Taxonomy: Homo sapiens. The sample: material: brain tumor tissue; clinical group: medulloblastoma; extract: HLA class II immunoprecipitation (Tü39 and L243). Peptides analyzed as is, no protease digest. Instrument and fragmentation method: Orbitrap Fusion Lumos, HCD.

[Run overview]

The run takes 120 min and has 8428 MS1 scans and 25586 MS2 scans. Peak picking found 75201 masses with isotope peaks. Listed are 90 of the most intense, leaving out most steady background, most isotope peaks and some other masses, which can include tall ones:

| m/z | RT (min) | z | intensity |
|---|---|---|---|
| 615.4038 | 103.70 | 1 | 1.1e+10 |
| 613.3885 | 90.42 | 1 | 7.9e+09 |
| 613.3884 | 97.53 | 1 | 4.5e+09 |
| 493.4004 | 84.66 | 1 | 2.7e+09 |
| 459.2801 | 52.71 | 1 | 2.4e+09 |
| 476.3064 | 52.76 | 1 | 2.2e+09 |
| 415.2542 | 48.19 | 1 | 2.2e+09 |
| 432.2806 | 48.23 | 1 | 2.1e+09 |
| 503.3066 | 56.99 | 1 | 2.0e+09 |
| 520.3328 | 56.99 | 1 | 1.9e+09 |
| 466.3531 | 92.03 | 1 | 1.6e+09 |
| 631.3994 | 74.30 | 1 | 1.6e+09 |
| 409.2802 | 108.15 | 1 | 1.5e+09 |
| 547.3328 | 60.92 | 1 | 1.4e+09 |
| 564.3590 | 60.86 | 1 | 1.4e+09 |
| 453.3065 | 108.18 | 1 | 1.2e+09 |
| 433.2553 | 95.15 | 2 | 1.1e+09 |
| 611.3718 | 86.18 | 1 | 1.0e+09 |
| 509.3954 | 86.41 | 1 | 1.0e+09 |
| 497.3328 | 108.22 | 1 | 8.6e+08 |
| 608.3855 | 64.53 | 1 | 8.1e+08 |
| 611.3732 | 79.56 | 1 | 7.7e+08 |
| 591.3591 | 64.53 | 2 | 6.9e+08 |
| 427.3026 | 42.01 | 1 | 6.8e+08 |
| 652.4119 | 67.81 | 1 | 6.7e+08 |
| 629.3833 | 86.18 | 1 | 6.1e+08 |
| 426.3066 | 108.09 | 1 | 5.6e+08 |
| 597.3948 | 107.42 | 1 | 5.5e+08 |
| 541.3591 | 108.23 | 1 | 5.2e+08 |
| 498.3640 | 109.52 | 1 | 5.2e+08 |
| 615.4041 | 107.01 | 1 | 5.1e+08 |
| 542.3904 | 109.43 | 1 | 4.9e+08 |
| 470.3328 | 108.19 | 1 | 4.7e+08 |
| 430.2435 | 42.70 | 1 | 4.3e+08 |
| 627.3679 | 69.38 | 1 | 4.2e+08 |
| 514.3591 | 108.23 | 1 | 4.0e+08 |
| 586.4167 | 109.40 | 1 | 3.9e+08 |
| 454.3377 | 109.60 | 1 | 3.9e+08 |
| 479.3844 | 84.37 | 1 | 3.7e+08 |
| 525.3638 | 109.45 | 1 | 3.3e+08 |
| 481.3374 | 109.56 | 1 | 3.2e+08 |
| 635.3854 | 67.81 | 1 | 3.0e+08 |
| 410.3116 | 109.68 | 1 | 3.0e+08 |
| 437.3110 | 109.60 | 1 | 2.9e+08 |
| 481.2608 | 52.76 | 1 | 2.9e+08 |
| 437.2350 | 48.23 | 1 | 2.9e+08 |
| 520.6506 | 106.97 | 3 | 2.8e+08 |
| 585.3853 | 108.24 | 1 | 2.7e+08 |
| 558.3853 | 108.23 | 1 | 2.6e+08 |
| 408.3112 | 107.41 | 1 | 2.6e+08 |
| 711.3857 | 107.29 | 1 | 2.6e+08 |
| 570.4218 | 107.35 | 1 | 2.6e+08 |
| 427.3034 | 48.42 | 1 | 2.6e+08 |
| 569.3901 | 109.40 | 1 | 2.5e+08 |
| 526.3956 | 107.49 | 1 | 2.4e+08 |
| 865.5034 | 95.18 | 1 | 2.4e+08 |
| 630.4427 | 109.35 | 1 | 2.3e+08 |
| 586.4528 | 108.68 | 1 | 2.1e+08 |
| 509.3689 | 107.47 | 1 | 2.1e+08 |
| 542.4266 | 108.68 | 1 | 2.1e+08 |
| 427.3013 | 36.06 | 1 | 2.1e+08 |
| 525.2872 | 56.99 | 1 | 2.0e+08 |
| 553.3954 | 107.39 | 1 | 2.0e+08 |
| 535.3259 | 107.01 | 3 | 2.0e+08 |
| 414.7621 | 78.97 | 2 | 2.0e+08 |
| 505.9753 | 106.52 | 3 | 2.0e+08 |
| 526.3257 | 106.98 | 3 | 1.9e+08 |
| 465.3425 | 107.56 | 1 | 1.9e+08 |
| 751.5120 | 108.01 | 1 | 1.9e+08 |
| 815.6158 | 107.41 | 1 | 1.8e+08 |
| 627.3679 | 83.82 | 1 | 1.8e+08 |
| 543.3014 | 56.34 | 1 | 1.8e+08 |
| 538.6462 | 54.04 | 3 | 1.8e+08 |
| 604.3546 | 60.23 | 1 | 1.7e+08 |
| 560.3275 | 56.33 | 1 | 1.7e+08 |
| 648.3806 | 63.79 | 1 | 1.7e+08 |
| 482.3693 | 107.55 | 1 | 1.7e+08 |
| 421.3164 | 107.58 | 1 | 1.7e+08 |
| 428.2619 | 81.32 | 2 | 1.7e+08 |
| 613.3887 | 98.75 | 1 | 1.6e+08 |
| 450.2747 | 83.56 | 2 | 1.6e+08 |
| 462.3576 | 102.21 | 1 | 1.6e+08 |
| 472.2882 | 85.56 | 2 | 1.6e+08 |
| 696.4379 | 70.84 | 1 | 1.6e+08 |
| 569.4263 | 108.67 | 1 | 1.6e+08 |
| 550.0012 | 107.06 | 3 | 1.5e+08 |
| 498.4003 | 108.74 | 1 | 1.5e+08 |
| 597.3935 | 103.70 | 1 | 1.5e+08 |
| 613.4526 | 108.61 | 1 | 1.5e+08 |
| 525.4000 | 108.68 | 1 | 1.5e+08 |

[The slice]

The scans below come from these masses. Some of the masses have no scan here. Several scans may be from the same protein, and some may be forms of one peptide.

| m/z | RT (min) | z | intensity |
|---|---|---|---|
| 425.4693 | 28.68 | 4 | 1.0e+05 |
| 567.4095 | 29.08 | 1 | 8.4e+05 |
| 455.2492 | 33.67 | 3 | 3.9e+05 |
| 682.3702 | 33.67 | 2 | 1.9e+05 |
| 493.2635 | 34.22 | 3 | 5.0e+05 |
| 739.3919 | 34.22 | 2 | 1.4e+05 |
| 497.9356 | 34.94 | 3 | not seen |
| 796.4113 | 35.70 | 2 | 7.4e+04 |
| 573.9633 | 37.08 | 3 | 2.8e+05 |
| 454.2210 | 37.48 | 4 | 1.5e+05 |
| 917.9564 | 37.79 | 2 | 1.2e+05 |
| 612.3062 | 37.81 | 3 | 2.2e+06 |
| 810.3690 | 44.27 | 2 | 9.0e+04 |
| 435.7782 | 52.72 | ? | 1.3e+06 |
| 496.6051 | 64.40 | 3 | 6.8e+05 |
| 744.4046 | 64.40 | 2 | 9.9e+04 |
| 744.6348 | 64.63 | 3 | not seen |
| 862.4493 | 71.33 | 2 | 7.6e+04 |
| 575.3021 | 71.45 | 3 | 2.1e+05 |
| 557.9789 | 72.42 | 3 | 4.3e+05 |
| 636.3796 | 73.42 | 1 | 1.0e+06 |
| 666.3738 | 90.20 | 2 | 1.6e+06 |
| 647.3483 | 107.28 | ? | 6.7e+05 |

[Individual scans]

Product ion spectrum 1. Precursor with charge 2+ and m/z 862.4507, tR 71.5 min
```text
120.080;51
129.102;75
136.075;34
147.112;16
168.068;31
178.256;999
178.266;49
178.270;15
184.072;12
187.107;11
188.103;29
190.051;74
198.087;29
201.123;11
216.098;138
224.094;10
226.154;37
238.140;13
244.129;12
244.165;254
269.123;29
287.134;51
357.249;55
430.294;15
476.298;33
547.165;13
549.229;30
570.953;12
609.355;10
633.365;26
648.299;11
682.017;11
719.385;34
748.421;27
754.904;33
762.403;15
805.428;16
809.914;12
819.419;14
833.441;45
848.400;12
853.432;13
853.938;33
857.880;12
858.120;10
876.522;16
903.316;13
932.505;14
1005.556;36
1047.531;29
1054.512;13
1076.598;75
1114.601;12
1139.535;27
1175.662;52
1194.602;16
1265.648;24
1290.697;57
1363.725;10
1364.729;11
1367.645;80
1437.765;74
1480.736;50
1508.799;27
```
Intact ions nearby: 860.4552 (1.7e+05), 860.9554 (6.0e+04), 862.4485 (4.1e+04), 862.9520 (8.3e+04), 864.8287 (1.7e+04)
Best candidate: NTAFDVAEKYLDIPK
Match probability: 99%
Peak annotations: 120.080 (immonium F); 129.102 (y1-H2O+); 136.075 (immonium Y); 147.112 (y1+); 188.103 (a2+); 198.087 (b2-H2O+); 216.098 (b2+); 226.154 (y2-H2O+); 244.165 (y2+); 269.123 (b3-H2O+); 287.134 (b3+); 357.249 (y3+); 549.229 (b5+); 648.299 (b6+); 719.385 (y12++); 748.421 (y6+); 754.904 (y13++); 805.428 (y14++); 853.938 (parent-NH3++); 876.522 (y7+); 1005.556 (y8+); 1076.598 (y9+); 1139.535 (b10+); 1175.662 (y10+); 1290.697 (y11+); 1367.645 (b12+); 1437.765 (y12+); 1480.736 (b13+); 1508.799 (y13+)

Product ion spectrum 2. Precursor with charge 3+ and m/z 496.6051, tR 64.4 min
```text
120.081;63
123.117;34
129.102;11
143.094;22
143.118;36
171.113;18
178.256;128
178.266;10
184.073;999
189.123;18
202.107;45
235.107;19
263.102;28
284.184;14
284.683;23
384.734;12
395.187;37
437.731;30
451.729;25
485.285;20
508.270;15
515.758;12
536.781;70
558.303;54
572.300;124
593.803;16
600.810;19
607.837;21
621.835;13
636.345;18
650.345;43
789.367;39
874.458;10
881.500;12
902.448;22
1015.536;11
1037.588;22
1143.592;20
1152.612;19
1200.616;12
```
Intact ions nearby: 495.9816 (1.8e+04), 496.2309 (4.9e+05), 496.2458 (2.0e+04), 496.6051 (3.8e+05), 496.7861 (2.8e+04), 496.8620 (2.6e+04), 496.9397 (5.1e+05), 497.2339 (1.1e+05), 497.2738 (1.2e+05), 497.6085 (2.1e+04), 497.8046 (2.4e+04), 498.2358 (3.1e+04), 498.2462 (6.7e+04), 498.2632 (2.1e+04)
Best candidate: FDNKFHIIGAVGIG
Match probability: 99%
Peak annotations: 120.081 (immonium F); 171.113 (y2-H2O+); 189.123 (y2+); 235.107 (a2+); 263.102 (b2+); 395.187 (b6++); 451.729 (b7++); 508.270 (b8++); 536.781 (b9++); 572.300 (b10++); 621.835 (b11++); 650.345 (b12++); 789.367 (b6+); 874.458 (a7+); 902.448 (b7+); 1015.536 (b8+); 1143.592 (b10+)

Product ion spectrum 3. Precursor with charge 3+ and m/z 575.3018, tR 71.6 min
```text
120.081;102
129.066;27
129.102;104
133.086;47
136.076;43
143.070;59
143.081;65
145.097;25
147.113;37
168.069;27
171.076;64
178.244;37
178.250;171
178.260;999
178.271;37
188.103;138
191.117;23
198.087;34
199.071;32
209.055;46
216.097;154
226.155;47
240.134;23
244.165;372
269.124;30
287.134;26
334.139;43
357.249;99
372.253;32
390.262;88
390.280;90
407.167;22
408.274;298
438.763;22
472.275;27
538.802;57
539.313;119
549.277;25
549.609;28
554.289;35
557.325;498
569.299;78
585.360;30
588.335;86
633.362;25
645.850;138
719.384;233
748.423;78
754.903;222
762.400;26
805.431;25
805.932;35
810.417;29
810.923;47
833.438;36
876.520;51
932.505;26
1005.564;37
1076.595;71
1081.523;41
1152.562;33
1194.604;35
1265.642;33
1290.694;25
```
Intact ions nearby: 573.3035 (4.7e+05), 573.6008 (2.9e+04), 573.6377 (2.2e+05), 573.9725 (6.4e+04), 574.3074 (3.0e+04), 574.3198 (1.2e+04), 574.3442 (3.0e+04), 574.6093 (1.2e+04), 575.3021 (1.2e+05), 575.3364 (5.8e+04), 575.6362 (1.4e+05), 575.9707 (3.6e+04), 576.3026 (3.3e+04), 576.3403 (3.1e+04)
The same neutral mass as scan 1, at another charge and at about the same time. Recurring here: scan 1's y6+, y7+, y8+, y9+, y11+, y12++, y13++ and y14++.
Best candidate: NTAFDVAEKYLDIPK
Match probability: 99%
Peak annotations: 120.081 (immonium F); 129.102 (y1-H2O+); 136.076 (immonium Y); 147.113 (y1+); 188.103 (a2+); 198.087 (b2-H2O+); 199.071 (b2-NH3+); 216.097 (b2+); 226.155 (y2-H2O+); 244.165 (y2+); 269.124 (b3-H2O+); 287.134 (b3+); 334.139 (internal AFD); 357.249 (y3+); 438.763 (y7++); 472.275 (y4+); 538.802 (y9++); 569.299 (parent-H2O+++); 585.360 (y5+); 588.335 (y10++); 645.850 (y11++); 719.384 (y12++); 748.423 (y6+); 754.903 (y13++); 805.431 (y14++); 805.932 (y14++ isotope); 876.520 (y7+); 1005.564 (y8+); 1076.595 (y9+); 1290.694 (y11+)

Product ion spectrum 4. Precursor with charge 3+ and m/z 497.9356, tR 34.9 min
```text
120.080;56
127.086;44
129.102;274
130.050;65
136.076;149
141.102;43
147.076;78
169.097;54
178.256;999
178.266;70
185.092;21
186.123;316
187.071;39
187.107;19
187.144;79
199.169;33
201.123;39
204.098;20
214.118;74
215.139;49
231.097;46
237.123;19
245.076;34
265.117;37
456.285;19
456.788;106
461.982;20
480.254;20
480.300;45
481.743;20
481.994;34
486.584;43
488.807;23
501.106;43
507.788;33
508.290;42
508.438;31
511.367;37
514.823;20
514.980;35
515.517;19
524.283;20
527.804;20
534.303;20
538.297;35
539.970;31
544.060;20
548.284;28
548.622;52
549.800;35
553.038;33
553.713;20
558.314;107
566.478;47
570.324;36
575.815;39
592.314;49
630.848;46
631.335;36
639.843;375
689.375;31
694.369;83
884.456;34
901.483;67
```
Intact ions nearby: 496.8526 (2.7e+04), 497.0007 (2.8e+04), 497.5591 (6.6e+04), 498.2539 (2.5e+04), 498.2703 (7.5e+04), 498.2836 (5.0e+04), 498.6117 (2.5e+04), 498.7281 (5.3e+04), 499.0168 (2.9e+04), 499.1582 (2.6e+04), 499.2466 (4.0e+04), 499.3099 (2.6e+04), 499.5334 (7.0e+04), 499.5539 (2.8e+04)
Best candidate: NVYTIAKRNVEGQ
Match probability: 99%
Peak annotations: 130.050 (y1-NH3+); 136.076 (immonium Y); 147.076 (y1+); 186.123 (a2+); 187.071 (y2-NH3+); 204.098 (y2+); 214.118 (b2+); 507.788 (y9++); 508.290 (y9++ isotope); 549.800 (y10-NH3++); 558.314 (y10++); 631.335 (y11-NH3++); 639.843 (y11++); 689.375 (y12++); 884.456 (y8-NH3+); 901.483 (y8+)

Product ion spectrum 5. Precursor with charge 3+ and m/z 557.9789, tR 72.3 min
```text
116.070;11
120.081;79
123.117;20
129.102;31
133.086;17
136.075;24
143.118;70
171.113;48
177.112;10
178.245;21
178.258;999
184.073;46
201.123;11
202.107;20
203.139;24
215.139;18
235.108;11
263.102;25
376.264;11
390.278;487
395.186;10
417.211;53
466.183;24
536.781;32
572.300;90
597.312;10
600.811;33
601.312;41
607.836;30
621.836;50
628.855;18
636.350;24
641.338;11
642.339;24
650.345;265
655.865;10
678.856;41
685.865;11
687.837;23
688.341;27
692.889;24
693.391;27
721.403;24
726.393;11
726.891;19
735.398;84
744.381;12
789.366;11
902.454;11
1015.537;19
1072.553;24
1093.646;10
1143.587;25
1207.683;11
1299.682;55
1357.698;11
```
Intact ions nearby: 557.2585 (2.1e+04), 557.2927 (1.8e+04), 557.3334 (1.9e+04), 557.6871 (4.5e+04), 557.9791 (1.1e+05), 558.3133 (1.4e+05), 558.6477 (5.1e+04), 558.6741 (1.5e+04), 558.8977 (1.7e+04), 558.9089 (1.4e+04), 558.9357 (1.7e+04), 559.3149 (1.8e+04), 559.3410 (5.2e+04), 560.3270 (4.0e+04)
Relative to scan 2, the neutral mass is about 184.12 Da heavier. The peaks in common include that scan's b6++, b7+, b8+, b9++, b10+, b10++, b11++ and b12++.
Best candidate: FDNKFHIIGAVGIGIA
Match probability: 99%
Peak annotations: 120.081 (immonium F); 203.139 (y2+); 235.108 (a2+); 263.102 (b2+); 395.186 (b6++); 536.781 (b9++); 572.300 (b10++); 621.836 (b11++); 641.338 (b12-H2O++); 650.345 (b12++); 726.393 (b14-H2O++); 726.891 (b14-NH3++); 735.398 (b14++); 789.366 (b6+); 902.454 (b7+); 1015.537 (b8+); 1072.553 (b9+); 1143.587 (b10+); 1299.682 (b12+)

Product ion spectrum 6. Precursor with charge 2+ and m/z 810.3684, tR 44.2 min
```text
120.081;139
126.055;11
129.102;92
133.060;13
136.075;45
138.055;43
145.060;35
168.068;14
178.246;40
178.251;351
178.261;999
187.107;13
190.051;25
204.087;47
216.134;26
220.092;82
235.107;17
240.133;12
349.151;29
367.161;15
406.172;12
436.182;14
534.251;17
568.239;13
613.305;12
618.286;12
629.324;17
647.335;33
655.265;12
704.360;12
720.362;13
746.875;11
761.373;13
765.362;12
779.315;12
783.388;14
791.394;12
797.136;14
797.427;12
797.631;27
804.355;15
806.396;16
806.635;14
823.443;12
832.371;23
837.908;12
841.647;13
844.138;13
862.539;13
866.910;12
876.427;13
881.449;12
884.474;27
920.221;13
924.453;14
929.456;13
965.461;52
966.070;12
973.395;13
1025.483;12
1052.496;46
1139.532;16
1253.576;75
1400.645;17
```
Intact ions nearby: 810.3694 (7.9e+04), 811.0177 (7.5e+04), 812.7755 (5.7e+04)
Best candidate: SSSKGSLGGGFSSGGFSGG
Match probability: 99%
Peak annotations: 120.081 (immonium F); 133.060 (y2+); 220.092 (y3+); 349.151 (y4-H2O+); 367.161 (y4+); 406.172 (y5-H2O+); 534.251 (b6+); 568.239 (y7+); 618.286 (b15-H2O++); 629.324 (b7-H2O+); 647.335 (b7+); 655.265 (y8+); 704.360 (b8+); 761.373 (b9+); 965.461 (b11+); 973.395 (y12+); 1052.496 (b12+); 1139.532 (b13+); 1253.576 (b15+); 1400.645 (b16+)

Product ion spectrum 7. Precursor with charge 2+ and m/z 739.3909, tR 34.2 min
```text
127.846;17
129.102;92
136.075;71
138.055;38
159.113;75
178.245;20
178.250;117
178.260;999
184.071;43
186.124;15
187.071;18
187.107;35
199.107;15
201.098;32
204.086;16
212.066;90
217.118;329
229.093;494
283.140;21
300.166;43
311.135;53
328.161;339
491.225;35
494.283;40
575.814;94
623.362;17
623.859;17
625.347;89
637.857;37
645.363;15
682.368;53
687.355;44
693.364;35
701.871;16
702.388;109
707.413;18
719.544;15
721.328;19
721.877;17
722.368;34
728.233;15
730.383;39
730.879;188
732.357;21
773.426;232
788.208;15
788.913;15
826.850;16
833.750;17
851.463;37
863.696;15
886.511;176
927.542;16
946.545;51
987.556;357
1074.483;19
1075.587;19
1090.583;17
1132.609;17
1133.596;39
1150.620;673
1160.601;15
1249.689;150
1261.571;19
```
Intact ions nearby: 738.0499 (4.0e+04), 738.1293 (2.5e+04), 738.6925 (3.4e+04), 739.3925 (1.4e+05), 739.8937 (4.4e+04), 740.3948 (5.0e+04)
Best candidate: NNVYTIAKRNVEG
Match probability: 99%
Peak annotations: 136.075 (immonium Y); 187.071 (y2-H2O+); 201.098 (a2+); 212.066 (b2-NH3+); 229.093 (b2+); 300.166 (a3+); 311.135 (b3-NH3+); 328.161 (b3+); 491.225 (b4+); 494.283 (y9++); 575.814 (y10++); 625.347 (y11++); 682.368 (y12++); 693.364 (b12-NH3++); 701.871 (b12++); 702.388 (y6+); 730.383 (parent-H2O++); 730.879 (parent-NH3++); 773.426 (y7+); 886.511 (y8+); 987.556 (y9+); 1132.609 (y10-H2O+); 1133.596 (y10-NH3+); 1150.620 (y10+); 1249.689 (y11+)

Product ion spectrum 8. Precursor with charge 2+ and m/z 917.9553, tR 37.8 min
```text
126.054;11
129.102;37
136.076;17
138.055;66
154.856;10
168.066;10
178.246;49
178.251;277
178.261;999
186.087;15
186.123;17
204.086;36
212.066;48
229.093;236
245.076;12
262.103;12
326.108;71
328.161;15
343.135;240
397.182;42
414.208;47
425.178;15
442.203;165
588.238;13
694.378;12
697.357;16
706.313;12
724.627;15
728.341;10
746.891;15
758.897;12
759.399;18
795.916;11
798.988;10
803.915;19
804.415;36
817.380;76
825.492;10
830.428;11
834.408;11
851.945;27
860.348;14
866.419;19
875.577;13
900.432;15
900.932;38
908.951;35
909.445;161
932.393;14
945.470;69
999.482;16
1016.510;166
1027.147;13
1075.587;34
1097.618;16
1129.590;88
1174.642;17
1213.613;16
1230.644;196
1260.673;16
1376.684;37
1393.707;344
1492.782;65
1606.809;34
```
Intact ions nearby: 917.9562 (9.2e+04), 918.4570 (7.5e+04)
Compared with scan 7, this peptide measures about 357.13 Da heavier. Shared peaks include that scan's b2+. Moved by the same mass, divided by the ion's charge: that scan's y11+ to 1606.809 (y14+ here), y11++ to 803.915 (y14++ here).
Best candidate: NNNVYTIAKRNVEGQD
Match probability: 99%
Peak annotations: 136.076 (immonium Y); 186.087 (internal GQ); 212.066 (b2-NH3+); 229.093 (b2+); 245.076 (y2-NH3+); 262.103 (y2+); 326.108 (b3-NH3+); 328.161 (internal NNV); 343.135 (b3+); 414.208 (a4+); 425.178 (b4-NH3+); 442.203 (b4+); 588.238 (b5-NH3+); 694.378 (b12++); 697.357 (y12++); 706.313 (b6+); 746.891 (y13++); 758.897 (b13++); 759.399 (b13++ isotope); 803.915 (y14++); 804.415 (y14++ isotope); 817.380 (y7+); 908.951 (parent-H2O++); 909.445 (parent-NH3++); 945.470 (y8+); 999.482 (y9-NH3+); 1016.510 (y9+); 1129.590 (y10+); 1174.642 (b10+); 1213.613 (y11-NH3+); 1230.644 (y11+); 1376.684 (y12-NH3+); 1393.707 (y12+); 1492.782 (y13+); 1606.809 (y14+)

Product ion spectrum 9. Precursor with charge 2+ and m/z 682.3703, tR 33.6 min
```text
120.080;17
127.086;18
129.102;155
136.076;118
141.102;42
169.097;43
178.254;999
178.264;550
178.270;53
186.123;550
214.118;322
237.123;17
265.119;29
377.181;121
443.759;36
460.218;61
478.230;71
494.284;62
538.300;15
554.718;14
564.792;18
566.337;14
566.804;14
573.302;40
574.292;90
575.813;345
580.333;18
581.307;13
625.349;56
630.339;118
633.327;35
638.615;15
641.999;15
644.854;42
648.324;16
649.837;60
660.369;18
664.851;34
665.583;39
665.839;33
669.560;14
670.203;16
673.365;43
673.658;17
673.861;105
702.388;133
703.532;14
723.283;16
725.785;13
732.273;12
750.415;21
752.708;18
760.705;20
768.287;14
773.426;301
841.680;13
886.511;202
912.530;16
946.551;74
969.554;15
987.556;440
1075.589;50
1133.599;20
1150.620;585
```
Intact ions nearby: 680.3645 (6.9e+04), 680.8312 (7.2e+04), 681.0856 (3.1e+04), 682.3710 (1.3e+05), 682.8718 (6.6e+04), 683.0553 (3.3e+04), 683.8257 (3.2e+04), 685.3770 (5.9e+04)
Compared with scan 7, the neutral mass is about 114.04 Da lighter. The peaks in common include scan 7's y6+, y7+, y8+, y9+, y9++, y10+, y10++ and y11++. Shifted by that mass, divided by the ion's charge: that scan's b3+ to 214.118 (b2+ here), b4+ to 377.181 (b3+ here), b12++ to 644.854 (b11++ here).
Best candidate: NVYTIAKRNVEG
Match probability: 99%
Peak annotations: 136.076 (immonium Y); 186.123 (a2+); 214.118 (b2+); 237.123 (internal YT-CO); 265.119 (internal YT); 377.181 (b3+); 443.759 (y8++); 460.218 (b4-H2O+); 478.230 (b4+); 494.284 (y9++); 566.804 (y10-H2O++); 573.302 (b5-H2O+); 574.292 (y5+); 575.813 (y10++); 580.333 (b10++); 625.349 (y11++); 644.854 (b11++); 673.365 (parent-H2O++); 673.861 (parent-NH3++); 702.388 (y6+); 773.426 (y7+); 886.511 (y8+); 946.551 (b8+); 969.554 (y9-H2O+); 987.556 (y9+); 1133.599 (y10-NH3+); 1150.620 (y10+)

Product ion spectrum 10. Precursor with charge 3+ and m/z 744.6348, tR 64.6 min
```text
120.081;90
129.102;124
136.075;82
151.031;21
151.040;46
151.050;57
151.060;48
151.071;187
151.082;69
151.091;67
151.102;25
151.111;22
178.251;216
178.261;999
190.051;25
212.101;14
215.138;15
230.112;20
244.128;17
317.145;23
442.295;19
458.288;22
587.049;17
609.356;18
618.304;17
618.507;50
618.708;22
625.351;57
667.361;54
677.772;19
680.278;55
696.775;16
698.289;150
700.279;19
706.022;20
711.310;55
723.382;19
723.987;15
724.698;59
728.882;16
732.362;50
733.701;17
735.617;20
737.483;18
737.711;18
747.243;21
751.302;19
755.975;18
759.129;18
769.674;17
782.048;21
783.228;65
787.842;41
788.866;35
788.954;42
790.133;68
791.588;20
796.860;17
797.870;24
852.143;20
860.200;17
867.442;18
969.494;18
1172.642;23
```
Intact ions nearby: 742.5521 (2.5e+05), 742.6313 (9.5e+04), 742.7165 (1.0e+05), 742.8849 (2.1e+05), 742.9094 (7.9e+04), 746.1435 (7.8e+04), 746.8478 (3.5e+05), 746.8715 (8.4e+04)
Best candidate: unassigned

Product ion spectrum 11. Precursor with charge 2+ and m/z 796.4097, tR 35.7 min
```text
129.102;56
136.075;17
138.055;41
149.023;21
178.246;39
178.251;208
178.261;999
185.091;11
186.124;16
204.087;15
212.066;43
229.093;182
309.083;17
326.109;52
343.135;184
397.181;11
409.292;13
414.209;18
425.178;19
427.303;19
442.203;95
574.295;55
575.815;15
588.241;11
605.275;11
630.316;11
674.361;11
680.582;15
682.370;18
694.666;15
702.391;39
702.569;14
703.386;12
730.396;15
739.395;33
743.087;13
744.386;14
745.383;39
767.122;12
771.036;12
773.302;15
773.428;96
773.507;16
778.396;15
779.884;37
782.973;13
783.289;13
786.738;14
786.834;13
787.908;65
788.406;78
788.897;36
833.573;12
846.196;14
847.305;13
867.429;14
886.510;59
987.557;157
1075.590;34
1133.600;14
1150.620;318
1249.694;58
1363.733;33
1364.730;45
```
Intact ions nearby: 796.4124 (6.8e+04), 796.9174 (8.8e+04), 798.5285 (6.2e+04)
Compared with scan 7, this peptide measures about 114.04 Da heavier. The peaks in common include scan 7's y6+, y7+, y8+, y9+, y10+, y10++, y11+ and y12++. Shifted by that mass: scan 7's b3+ to 442.203 (b4+ here), b4+ to 605.275 (b5+ here).
Best candidate: NNNVYTIAKRNVEG
Match probability: 99%
Peak annotations: 136.075 (immonium Y); 212.066 (b2-NH3+); 229.093 (b2+); 326.109 (b3-NH3+); 343.135 (b3+); 414.209 (a4+); 425.178 (b4-NH3+); 442.203 (b4+); 574.295 (y5+); 575.815 (y10++); 588.241 (b5-NH3+); 605.275 (b5+); 682.370 (y12++); 702.391 (y6+); 739.395 (y13++); 773.428 (y7+); 787.908 (parent-NH3++); 788.406 (parent-NH3++ isotope); 886.510 (y8+); 987.557 (y9+); 1133.600 (y10-NH3+); 1150.620 (y10+); 1249.694 (y11+); 1363.733 (y12+); 1364.730 (y12+ isotope)

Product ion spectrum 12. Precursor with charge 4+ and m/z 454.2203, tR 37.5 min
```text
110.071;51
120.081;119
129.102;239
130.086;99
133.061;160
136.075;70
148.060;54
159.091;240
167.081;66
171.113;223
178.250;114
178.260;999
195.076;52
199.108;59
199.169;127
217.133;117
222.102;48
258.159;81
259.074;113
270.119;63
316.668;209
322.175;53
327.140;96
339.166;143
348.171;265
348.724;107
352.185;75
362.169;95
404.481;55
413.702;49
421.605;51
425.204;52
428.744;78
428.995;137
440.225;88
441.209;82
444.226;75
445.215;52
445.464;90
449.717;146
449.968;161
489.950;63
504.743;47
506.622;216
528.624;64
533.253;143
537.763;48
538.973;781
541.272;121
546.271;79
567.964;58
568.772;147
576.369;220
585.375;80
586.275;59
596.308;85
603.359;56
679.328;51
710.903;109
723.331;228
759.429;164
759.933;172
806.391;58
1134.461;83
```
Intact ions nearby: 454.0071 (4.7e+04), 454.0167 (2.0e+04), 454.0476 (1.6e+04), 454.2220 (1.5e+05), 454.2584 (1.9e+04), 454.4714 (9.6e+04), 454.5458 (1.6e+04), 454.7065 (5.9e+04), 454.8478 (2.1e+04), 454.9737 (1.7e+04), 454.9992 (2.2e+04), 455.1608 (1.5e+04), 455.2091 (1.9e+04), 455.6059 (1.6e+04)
Best candidate: EGRGWHWVGAHTLGHN
Match probability: 99%
Peak annotations: 110.071 (immonium H); 133.061 (y1+); 159.091 (immonium W); 270.119 (y2+); 327.140 (y3+); 362.169 (b6++); 425.204 (b11+++); 440.225 (y4+); 444.226 (y9-H2O++); 449.717 (parent-H2O++++); 449.968 (parent-NH3++++); 504.743 (b8++); 533.253 (b9++); 537.763 (y10-NH3++); 541.272 (y5+); 546.271 (y10++); 568.772 (b10++); 586.275 (b5+); 723.331 (b6+); 806.391 (y8+)

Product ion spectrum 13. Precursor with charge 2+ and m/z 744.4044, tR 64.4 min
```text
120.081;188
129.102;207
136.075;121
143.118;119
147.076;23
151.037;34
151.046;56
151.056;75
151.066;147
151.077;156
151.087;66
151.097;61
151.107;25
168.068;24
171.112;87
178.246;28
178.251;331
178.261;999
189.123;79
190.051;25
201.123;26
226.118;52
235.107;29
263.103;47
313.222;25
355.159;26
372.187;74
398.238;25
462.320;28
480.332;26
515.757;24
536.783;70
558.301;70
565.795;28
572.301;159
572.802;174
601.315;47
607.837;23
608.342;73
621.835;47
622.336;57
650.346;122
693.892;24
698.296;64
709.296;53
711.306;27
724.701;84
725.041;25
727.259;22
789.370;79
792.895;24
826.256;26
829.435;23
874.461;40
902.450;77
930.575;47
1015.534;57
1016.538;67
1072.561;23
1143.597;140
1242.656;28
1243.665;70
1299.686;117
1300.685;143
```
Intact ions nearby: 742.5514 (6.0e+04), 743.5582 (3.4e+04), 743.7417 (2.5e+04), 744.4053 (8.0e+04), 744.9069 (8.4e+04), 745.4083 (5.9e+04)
Same neutral mass as scan 2, in a different charge state and at about the same time. Shared peaks include scan 2's b7+, b8+, b9++, b10+, b10++, b11++, b12++ and y2+.
Best candidate: FDNKFHIIGAVGIG
Match probability: 99%
Peak annotations: 120.081 (immonium F); 171.112 (y2-H2O+); 189.123 (y2+); 235.107 (a2+); 263.103 (b2+); 536.783 (b9++); 572.301 (b10++); 572.802 (b10++ isotope); 621.835 (b11++); 622.336 (b11++ isotope); 650.346 (b12++); 789.370 (b6+); 874.461 (a7+); 902.450 (b7+); 1015.534 (b8+); 1016.538 (b8+ isotope); 1072.561 (b9+); 1143.597 (b10+); 1242.656 (b11+); 1299.686 (b12+); 1300.685 (b12+ isotope)

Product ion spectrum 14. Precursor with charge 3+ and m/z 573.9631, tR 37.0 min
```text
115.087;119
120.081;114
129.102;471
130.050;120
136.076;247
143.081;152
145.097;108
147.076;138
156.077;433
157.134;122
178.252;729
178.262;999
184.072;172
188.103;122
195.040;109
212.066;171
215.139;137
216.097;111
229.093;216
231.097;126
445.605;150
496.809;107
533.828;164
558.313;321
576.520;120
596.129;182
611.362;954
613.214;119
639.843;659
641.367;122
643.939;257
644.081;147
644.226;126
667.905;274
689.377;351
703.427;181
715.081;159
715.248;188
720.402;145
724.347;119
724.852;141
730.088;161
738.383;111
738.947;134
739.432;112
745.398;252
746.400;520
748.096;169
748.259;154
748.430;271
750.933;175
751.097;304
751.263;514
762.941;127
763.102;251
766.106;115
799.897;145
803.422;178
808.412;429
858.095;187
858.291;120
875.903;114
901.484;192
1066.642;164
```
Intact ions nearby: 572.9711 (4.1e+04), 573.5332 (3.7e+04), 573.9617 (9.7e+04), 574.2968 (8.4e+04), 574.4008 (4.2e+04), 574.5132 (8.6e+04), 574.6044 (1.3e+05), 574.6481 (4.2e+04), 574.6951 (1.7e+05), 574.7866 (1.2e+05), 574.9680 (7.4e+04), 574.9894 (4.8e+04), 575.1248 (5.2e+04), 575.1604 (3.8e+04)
Against scan 8, the neutral mass is about 115.03 Da lighter. Recurring here: that scan's b2+. Moved by the same mass, divided by the ion's charge: that scan's y2+ to 147.076 (y1+ here), y9+ to 901.484 (y8+ here), y12++ to 639.843 (y11++ here), y13++ to 689.377 (y12++ here), y14++ to 746.400 (y13++ here).
Best candidate: NNNVYTIAKRNVEGQ
Match probability: 99%
Peak annotations: 130.050 (y1-NH3+); 136.076 (immonium Y); 147.076 (y1+); 212.066 (b2-NH3+); 229.093 (b2+); 558.313 (y10++); 639.843 (y11++); 689.377 (y12++); 746.400 (y13++); 803.422 (y14++); 901.484 (y8+)

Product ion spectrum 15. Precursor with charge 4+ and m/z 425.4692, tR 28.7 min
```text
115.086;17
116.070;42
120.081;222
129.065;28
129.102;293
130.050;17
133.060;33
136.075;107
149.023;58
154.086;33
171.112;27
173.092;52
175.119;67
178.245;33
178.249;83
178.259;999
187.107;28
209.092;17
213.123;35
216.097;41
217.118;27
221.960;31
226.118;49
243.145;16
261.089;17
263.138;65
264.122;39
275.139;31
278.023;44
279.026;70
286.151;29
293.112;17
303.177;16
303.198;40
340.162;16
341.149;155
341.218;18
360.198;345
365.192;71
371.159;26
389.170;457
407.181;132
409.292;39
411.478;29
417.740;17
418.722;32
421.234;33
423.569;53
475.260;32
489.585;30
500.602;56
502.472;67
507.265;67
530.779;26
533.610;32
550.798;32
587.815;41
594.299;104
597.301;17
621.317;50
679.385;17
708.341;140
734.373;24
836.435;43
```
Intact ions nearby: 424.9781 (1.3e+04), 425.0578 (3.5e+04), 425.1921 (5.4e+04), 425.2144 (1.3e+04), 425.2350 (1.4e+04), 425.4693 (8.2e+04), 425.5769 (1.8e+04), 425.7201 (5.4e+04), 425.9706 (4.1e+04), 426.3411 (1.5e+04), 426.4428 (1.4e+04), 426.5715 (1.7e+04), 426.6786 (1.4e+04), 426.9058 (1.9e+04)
Best candidate: TNNKYEIKNSFGQR
Match probability: 99%
Peak annotations: 120.081 (immonium F); 136.075 (immonium Y); 175.119 (y1+); 216.097 (b2+); 286.151 (y2-NH3+); 303.177 (y2+); 360.198 (y3+); 418.722 (y7++); 475.260 (y8++); 507.265 (y4+); 530.779 (y9-H2O++); 594.299 (y5+); 621.317 (y10++); 708.341 (y6+); 836.435 (y7+)

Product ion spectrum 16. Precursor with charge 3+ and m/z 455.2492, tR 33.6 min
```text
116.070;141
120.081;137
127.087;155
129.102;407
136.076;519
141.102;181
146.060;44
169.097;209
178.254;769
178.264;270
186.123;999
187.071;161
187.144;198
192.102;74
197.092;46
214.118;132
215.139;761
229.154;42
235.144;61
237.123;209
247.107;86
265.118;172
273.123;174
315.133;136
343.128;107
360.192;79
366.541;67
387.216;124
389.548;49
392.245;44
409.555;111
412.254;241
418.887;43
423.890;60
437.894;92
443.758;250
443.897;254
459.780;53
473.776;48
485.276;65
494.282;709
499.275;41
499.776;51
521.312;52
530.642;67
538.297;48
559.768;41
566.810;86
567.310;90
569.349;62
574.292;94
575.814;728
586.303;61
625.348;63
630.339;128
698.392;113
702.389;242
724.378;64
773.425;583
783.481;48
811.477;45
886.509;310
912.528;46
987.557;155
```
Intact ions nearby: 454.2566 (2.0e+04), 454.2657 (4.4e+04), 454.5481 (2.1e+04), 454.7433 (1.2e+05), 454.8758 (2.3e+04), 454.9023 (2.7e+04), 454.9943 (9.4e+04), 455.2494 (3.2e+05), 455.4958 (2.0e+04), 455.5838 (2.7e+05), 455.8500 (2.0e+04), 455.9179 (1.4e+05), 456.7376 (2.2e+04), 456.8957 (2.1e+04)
Same neutral mass as scan 9, in a different charge state and at about the same time. Recurring here: that scan's y6+, y7+, y8+, y8++, y9+, y9++, y10++ and y11++.
Best candidate: NVYTIAKRNVEG
Match probability: 99%
Peak annotations: 136.076 (immonium Y); 186.123 (a2+); 187.071 (y2-H2O+); 187.144 (internal TI-CO); 197.092 (b2-NH3+); 214.118 (b2+); 215.139 (internal TI); 237.123 (internal YT-CO); 247.107 (internal YT-H2O); 265.118 (internal YT); 387.216 (y7++); 443.758 (y8++); 473.776 (b8++); 485.276 (y9-H2O++); 494.282 (y9++); 566.810 (y10-H2O++); 567.310 (y10-H2O++ isotope); 574.292 (y5+); 575.814 (y10++); 625.348 (y11++); 702.389 (y6+); 773.425 (y7+); 886.509 (y8+); 987.557 (y9+)

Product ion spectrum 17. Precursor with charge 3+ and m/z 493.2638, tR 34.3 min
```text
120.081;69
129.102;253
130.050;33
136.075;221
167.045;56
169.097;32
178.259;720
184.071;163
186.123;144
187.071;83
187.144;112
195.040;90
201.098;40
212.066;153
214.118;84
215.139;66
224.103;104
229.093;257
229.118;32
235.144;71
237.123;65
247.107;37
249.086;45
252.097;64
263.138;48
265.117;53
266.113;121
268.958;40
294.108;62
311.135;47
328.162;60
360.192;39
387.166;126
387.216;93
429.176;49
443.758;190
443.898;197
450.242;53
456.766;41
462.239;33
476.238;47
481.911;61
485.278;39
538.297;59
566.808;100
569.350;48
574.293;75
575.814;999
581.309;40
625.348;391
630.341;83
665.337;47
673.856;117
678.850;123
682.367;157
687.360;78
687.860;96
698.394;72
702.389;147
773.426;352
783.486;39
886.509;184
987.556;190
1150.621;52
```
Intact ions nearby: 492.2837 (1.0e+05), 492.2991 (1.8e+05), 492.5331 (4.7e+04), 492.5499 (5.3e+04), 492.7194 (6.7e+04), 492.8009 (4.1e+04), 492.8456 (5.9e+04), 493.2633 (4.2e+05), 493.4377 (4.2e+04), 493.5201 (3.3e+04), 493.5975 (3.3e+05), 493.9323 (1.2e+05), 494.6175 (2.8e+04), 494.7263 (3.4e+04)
The same neutral mass as scan 7, at another charge and at about the same time. Recurring here: scan 7's y6+, y7+, y8+, y9+, y10+, y10++, y11++ and y12++.
Best candidate: NNVYTIAKRNVEG
Match probability: 99%
Peak annotations: 136.075 (immonium Y); 186.123 (internal NV-CO); 187.071 (y2-H2O+); 187.144 (internal TI-CO); 201.098 (a2+); 212.066 (b2-NH3+); 214.118 (internal NV); 215.139 (internal TI); 229.093 (b2+); 229.118 (internal VE); 235.144 (internal VY-CO); 237.123 (internal YT-CO); 247.107 (internal YT-H2O); 263.138 (internal VY); 265.117 (internal YT); 311.135 (b3-NH3+); 328.162 (b3+); 387.216 (y7++); 443.758 (y8++); 485.278 (y9-H2O++); 566.808 (y10-H2O++); 574.293 (y5+); 575.814 (y10++); 625.348 (y11++); 673.856 (y12-NH3++); 682.367 (y12++); 702.389 (y6+); 773.426 (y7+); 886.509 (y8+); 987.556 (y9+); 1150.621 (y10+)

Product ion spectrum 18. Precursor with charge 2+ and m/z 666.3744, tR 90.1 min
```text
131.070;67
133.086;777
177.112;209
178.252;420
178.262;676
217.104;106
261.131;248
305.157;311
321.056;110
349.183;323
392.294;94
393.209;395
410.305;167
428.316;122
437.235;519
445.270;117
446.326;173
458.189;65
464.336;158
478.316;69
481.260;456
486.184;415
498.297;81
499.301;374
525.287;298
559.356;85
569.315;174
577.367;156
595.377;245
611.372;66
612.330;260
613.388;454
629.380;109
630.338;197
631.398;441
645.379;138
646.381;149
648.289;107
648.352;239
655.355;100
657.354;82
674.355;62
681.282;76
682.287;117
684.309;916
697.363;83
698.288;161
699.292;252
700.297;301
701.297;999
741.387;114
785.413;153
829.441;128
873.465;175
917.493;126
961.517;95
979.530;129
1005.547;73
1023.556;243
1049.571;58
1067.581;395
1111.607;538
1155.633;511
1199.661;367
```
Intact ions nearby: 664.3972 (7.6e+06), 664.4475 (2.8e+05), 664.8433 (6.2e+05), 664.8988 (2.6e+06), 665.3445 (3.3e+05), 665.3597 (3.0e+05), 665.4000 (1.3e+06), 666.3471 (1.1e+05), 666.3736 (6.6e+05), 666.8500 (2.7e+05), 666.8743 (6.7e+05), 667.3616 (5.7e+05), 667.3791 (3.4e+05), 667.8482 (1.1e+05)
Best candidate: unidentified

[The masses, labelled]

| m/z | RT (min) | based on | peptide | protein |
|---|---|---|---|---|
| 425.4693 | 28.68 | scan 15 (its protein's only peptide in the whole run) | TNNKYEIKNSFGQR | PLSCR1 (rests on one peptide) |
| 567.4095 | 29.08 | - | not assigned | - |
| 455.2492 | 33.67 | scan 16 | NVYTIAKRNVEG | AP2B1 |
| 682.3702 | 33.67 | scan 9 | NVYTIAKRNVEG | AP2B1 |
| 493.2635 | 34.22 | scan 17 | NNVYTIAKRNVEG | AP2B1 |
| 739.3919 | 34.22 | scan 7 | NNVYTIAKRNVEG | AP2B1 |
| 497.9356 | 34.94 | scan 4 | NVYTIAKRNVEGQ | AP2B1 |
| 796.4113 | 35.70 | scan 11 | NNNVYTIAKRNVEG | AP2B1 |
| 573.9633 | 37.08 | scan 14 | NNNVYTIAKRNVEGQ | AP2B1 |
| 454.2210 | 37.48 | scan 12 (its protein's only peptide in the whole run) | EGRGWHWVGAHTLGHN | PGLYRP2 (rests on one peptide) |
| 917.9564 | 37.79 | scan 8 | NNNVYTIAKRNVEGQD | AP2B1 |
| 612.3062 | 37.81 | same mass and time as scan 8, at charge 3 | NNNVYTIAKRNVEGQD | AP2B1 |
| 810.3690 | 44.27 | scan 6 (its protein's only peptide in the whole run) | SSSKGSLGGGFSSGGFSGG | KRT10 (or a close relative), a contaminant (rests on one peptide) |
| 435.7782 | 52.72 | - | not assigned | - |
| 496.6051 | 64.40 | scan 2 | FDNKFHIIGAVGIG | CD9 |
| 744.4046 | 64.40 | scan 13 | FDNKFHIIGAVGIG | CD9 |
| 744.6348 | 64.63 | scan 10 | not assigned | - |
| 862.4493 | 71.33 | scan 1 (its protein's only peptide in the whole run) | NTAFDVAEKYLDIPK | ACTN1 (rests on one peptide) |
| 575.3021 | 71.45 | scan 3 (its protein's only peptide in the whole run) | NTAFDVAEKYLDIPK | ACTN1 (rests on one peptide) |
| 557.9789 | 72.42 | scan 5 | FDNKFHIIGAVGIGIA | CD9 |
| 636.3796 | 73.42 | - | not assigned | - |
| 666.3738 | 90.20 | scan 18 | not assigned | - |
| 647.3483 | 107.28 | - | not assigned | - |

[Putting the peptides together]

- Scans 2, 5 and 13: 2 peptides of CD9 antigen (CD9, P21926). These scans cover residues 189-204 of its 228 residues.
- Scans 4, 7, 8, 9, 11, 14, 16 and 17: 6 peptides of AP-2 complex subunit beta (AP2B1, P63010). These scans cover residues 870-885 of its 937 residues.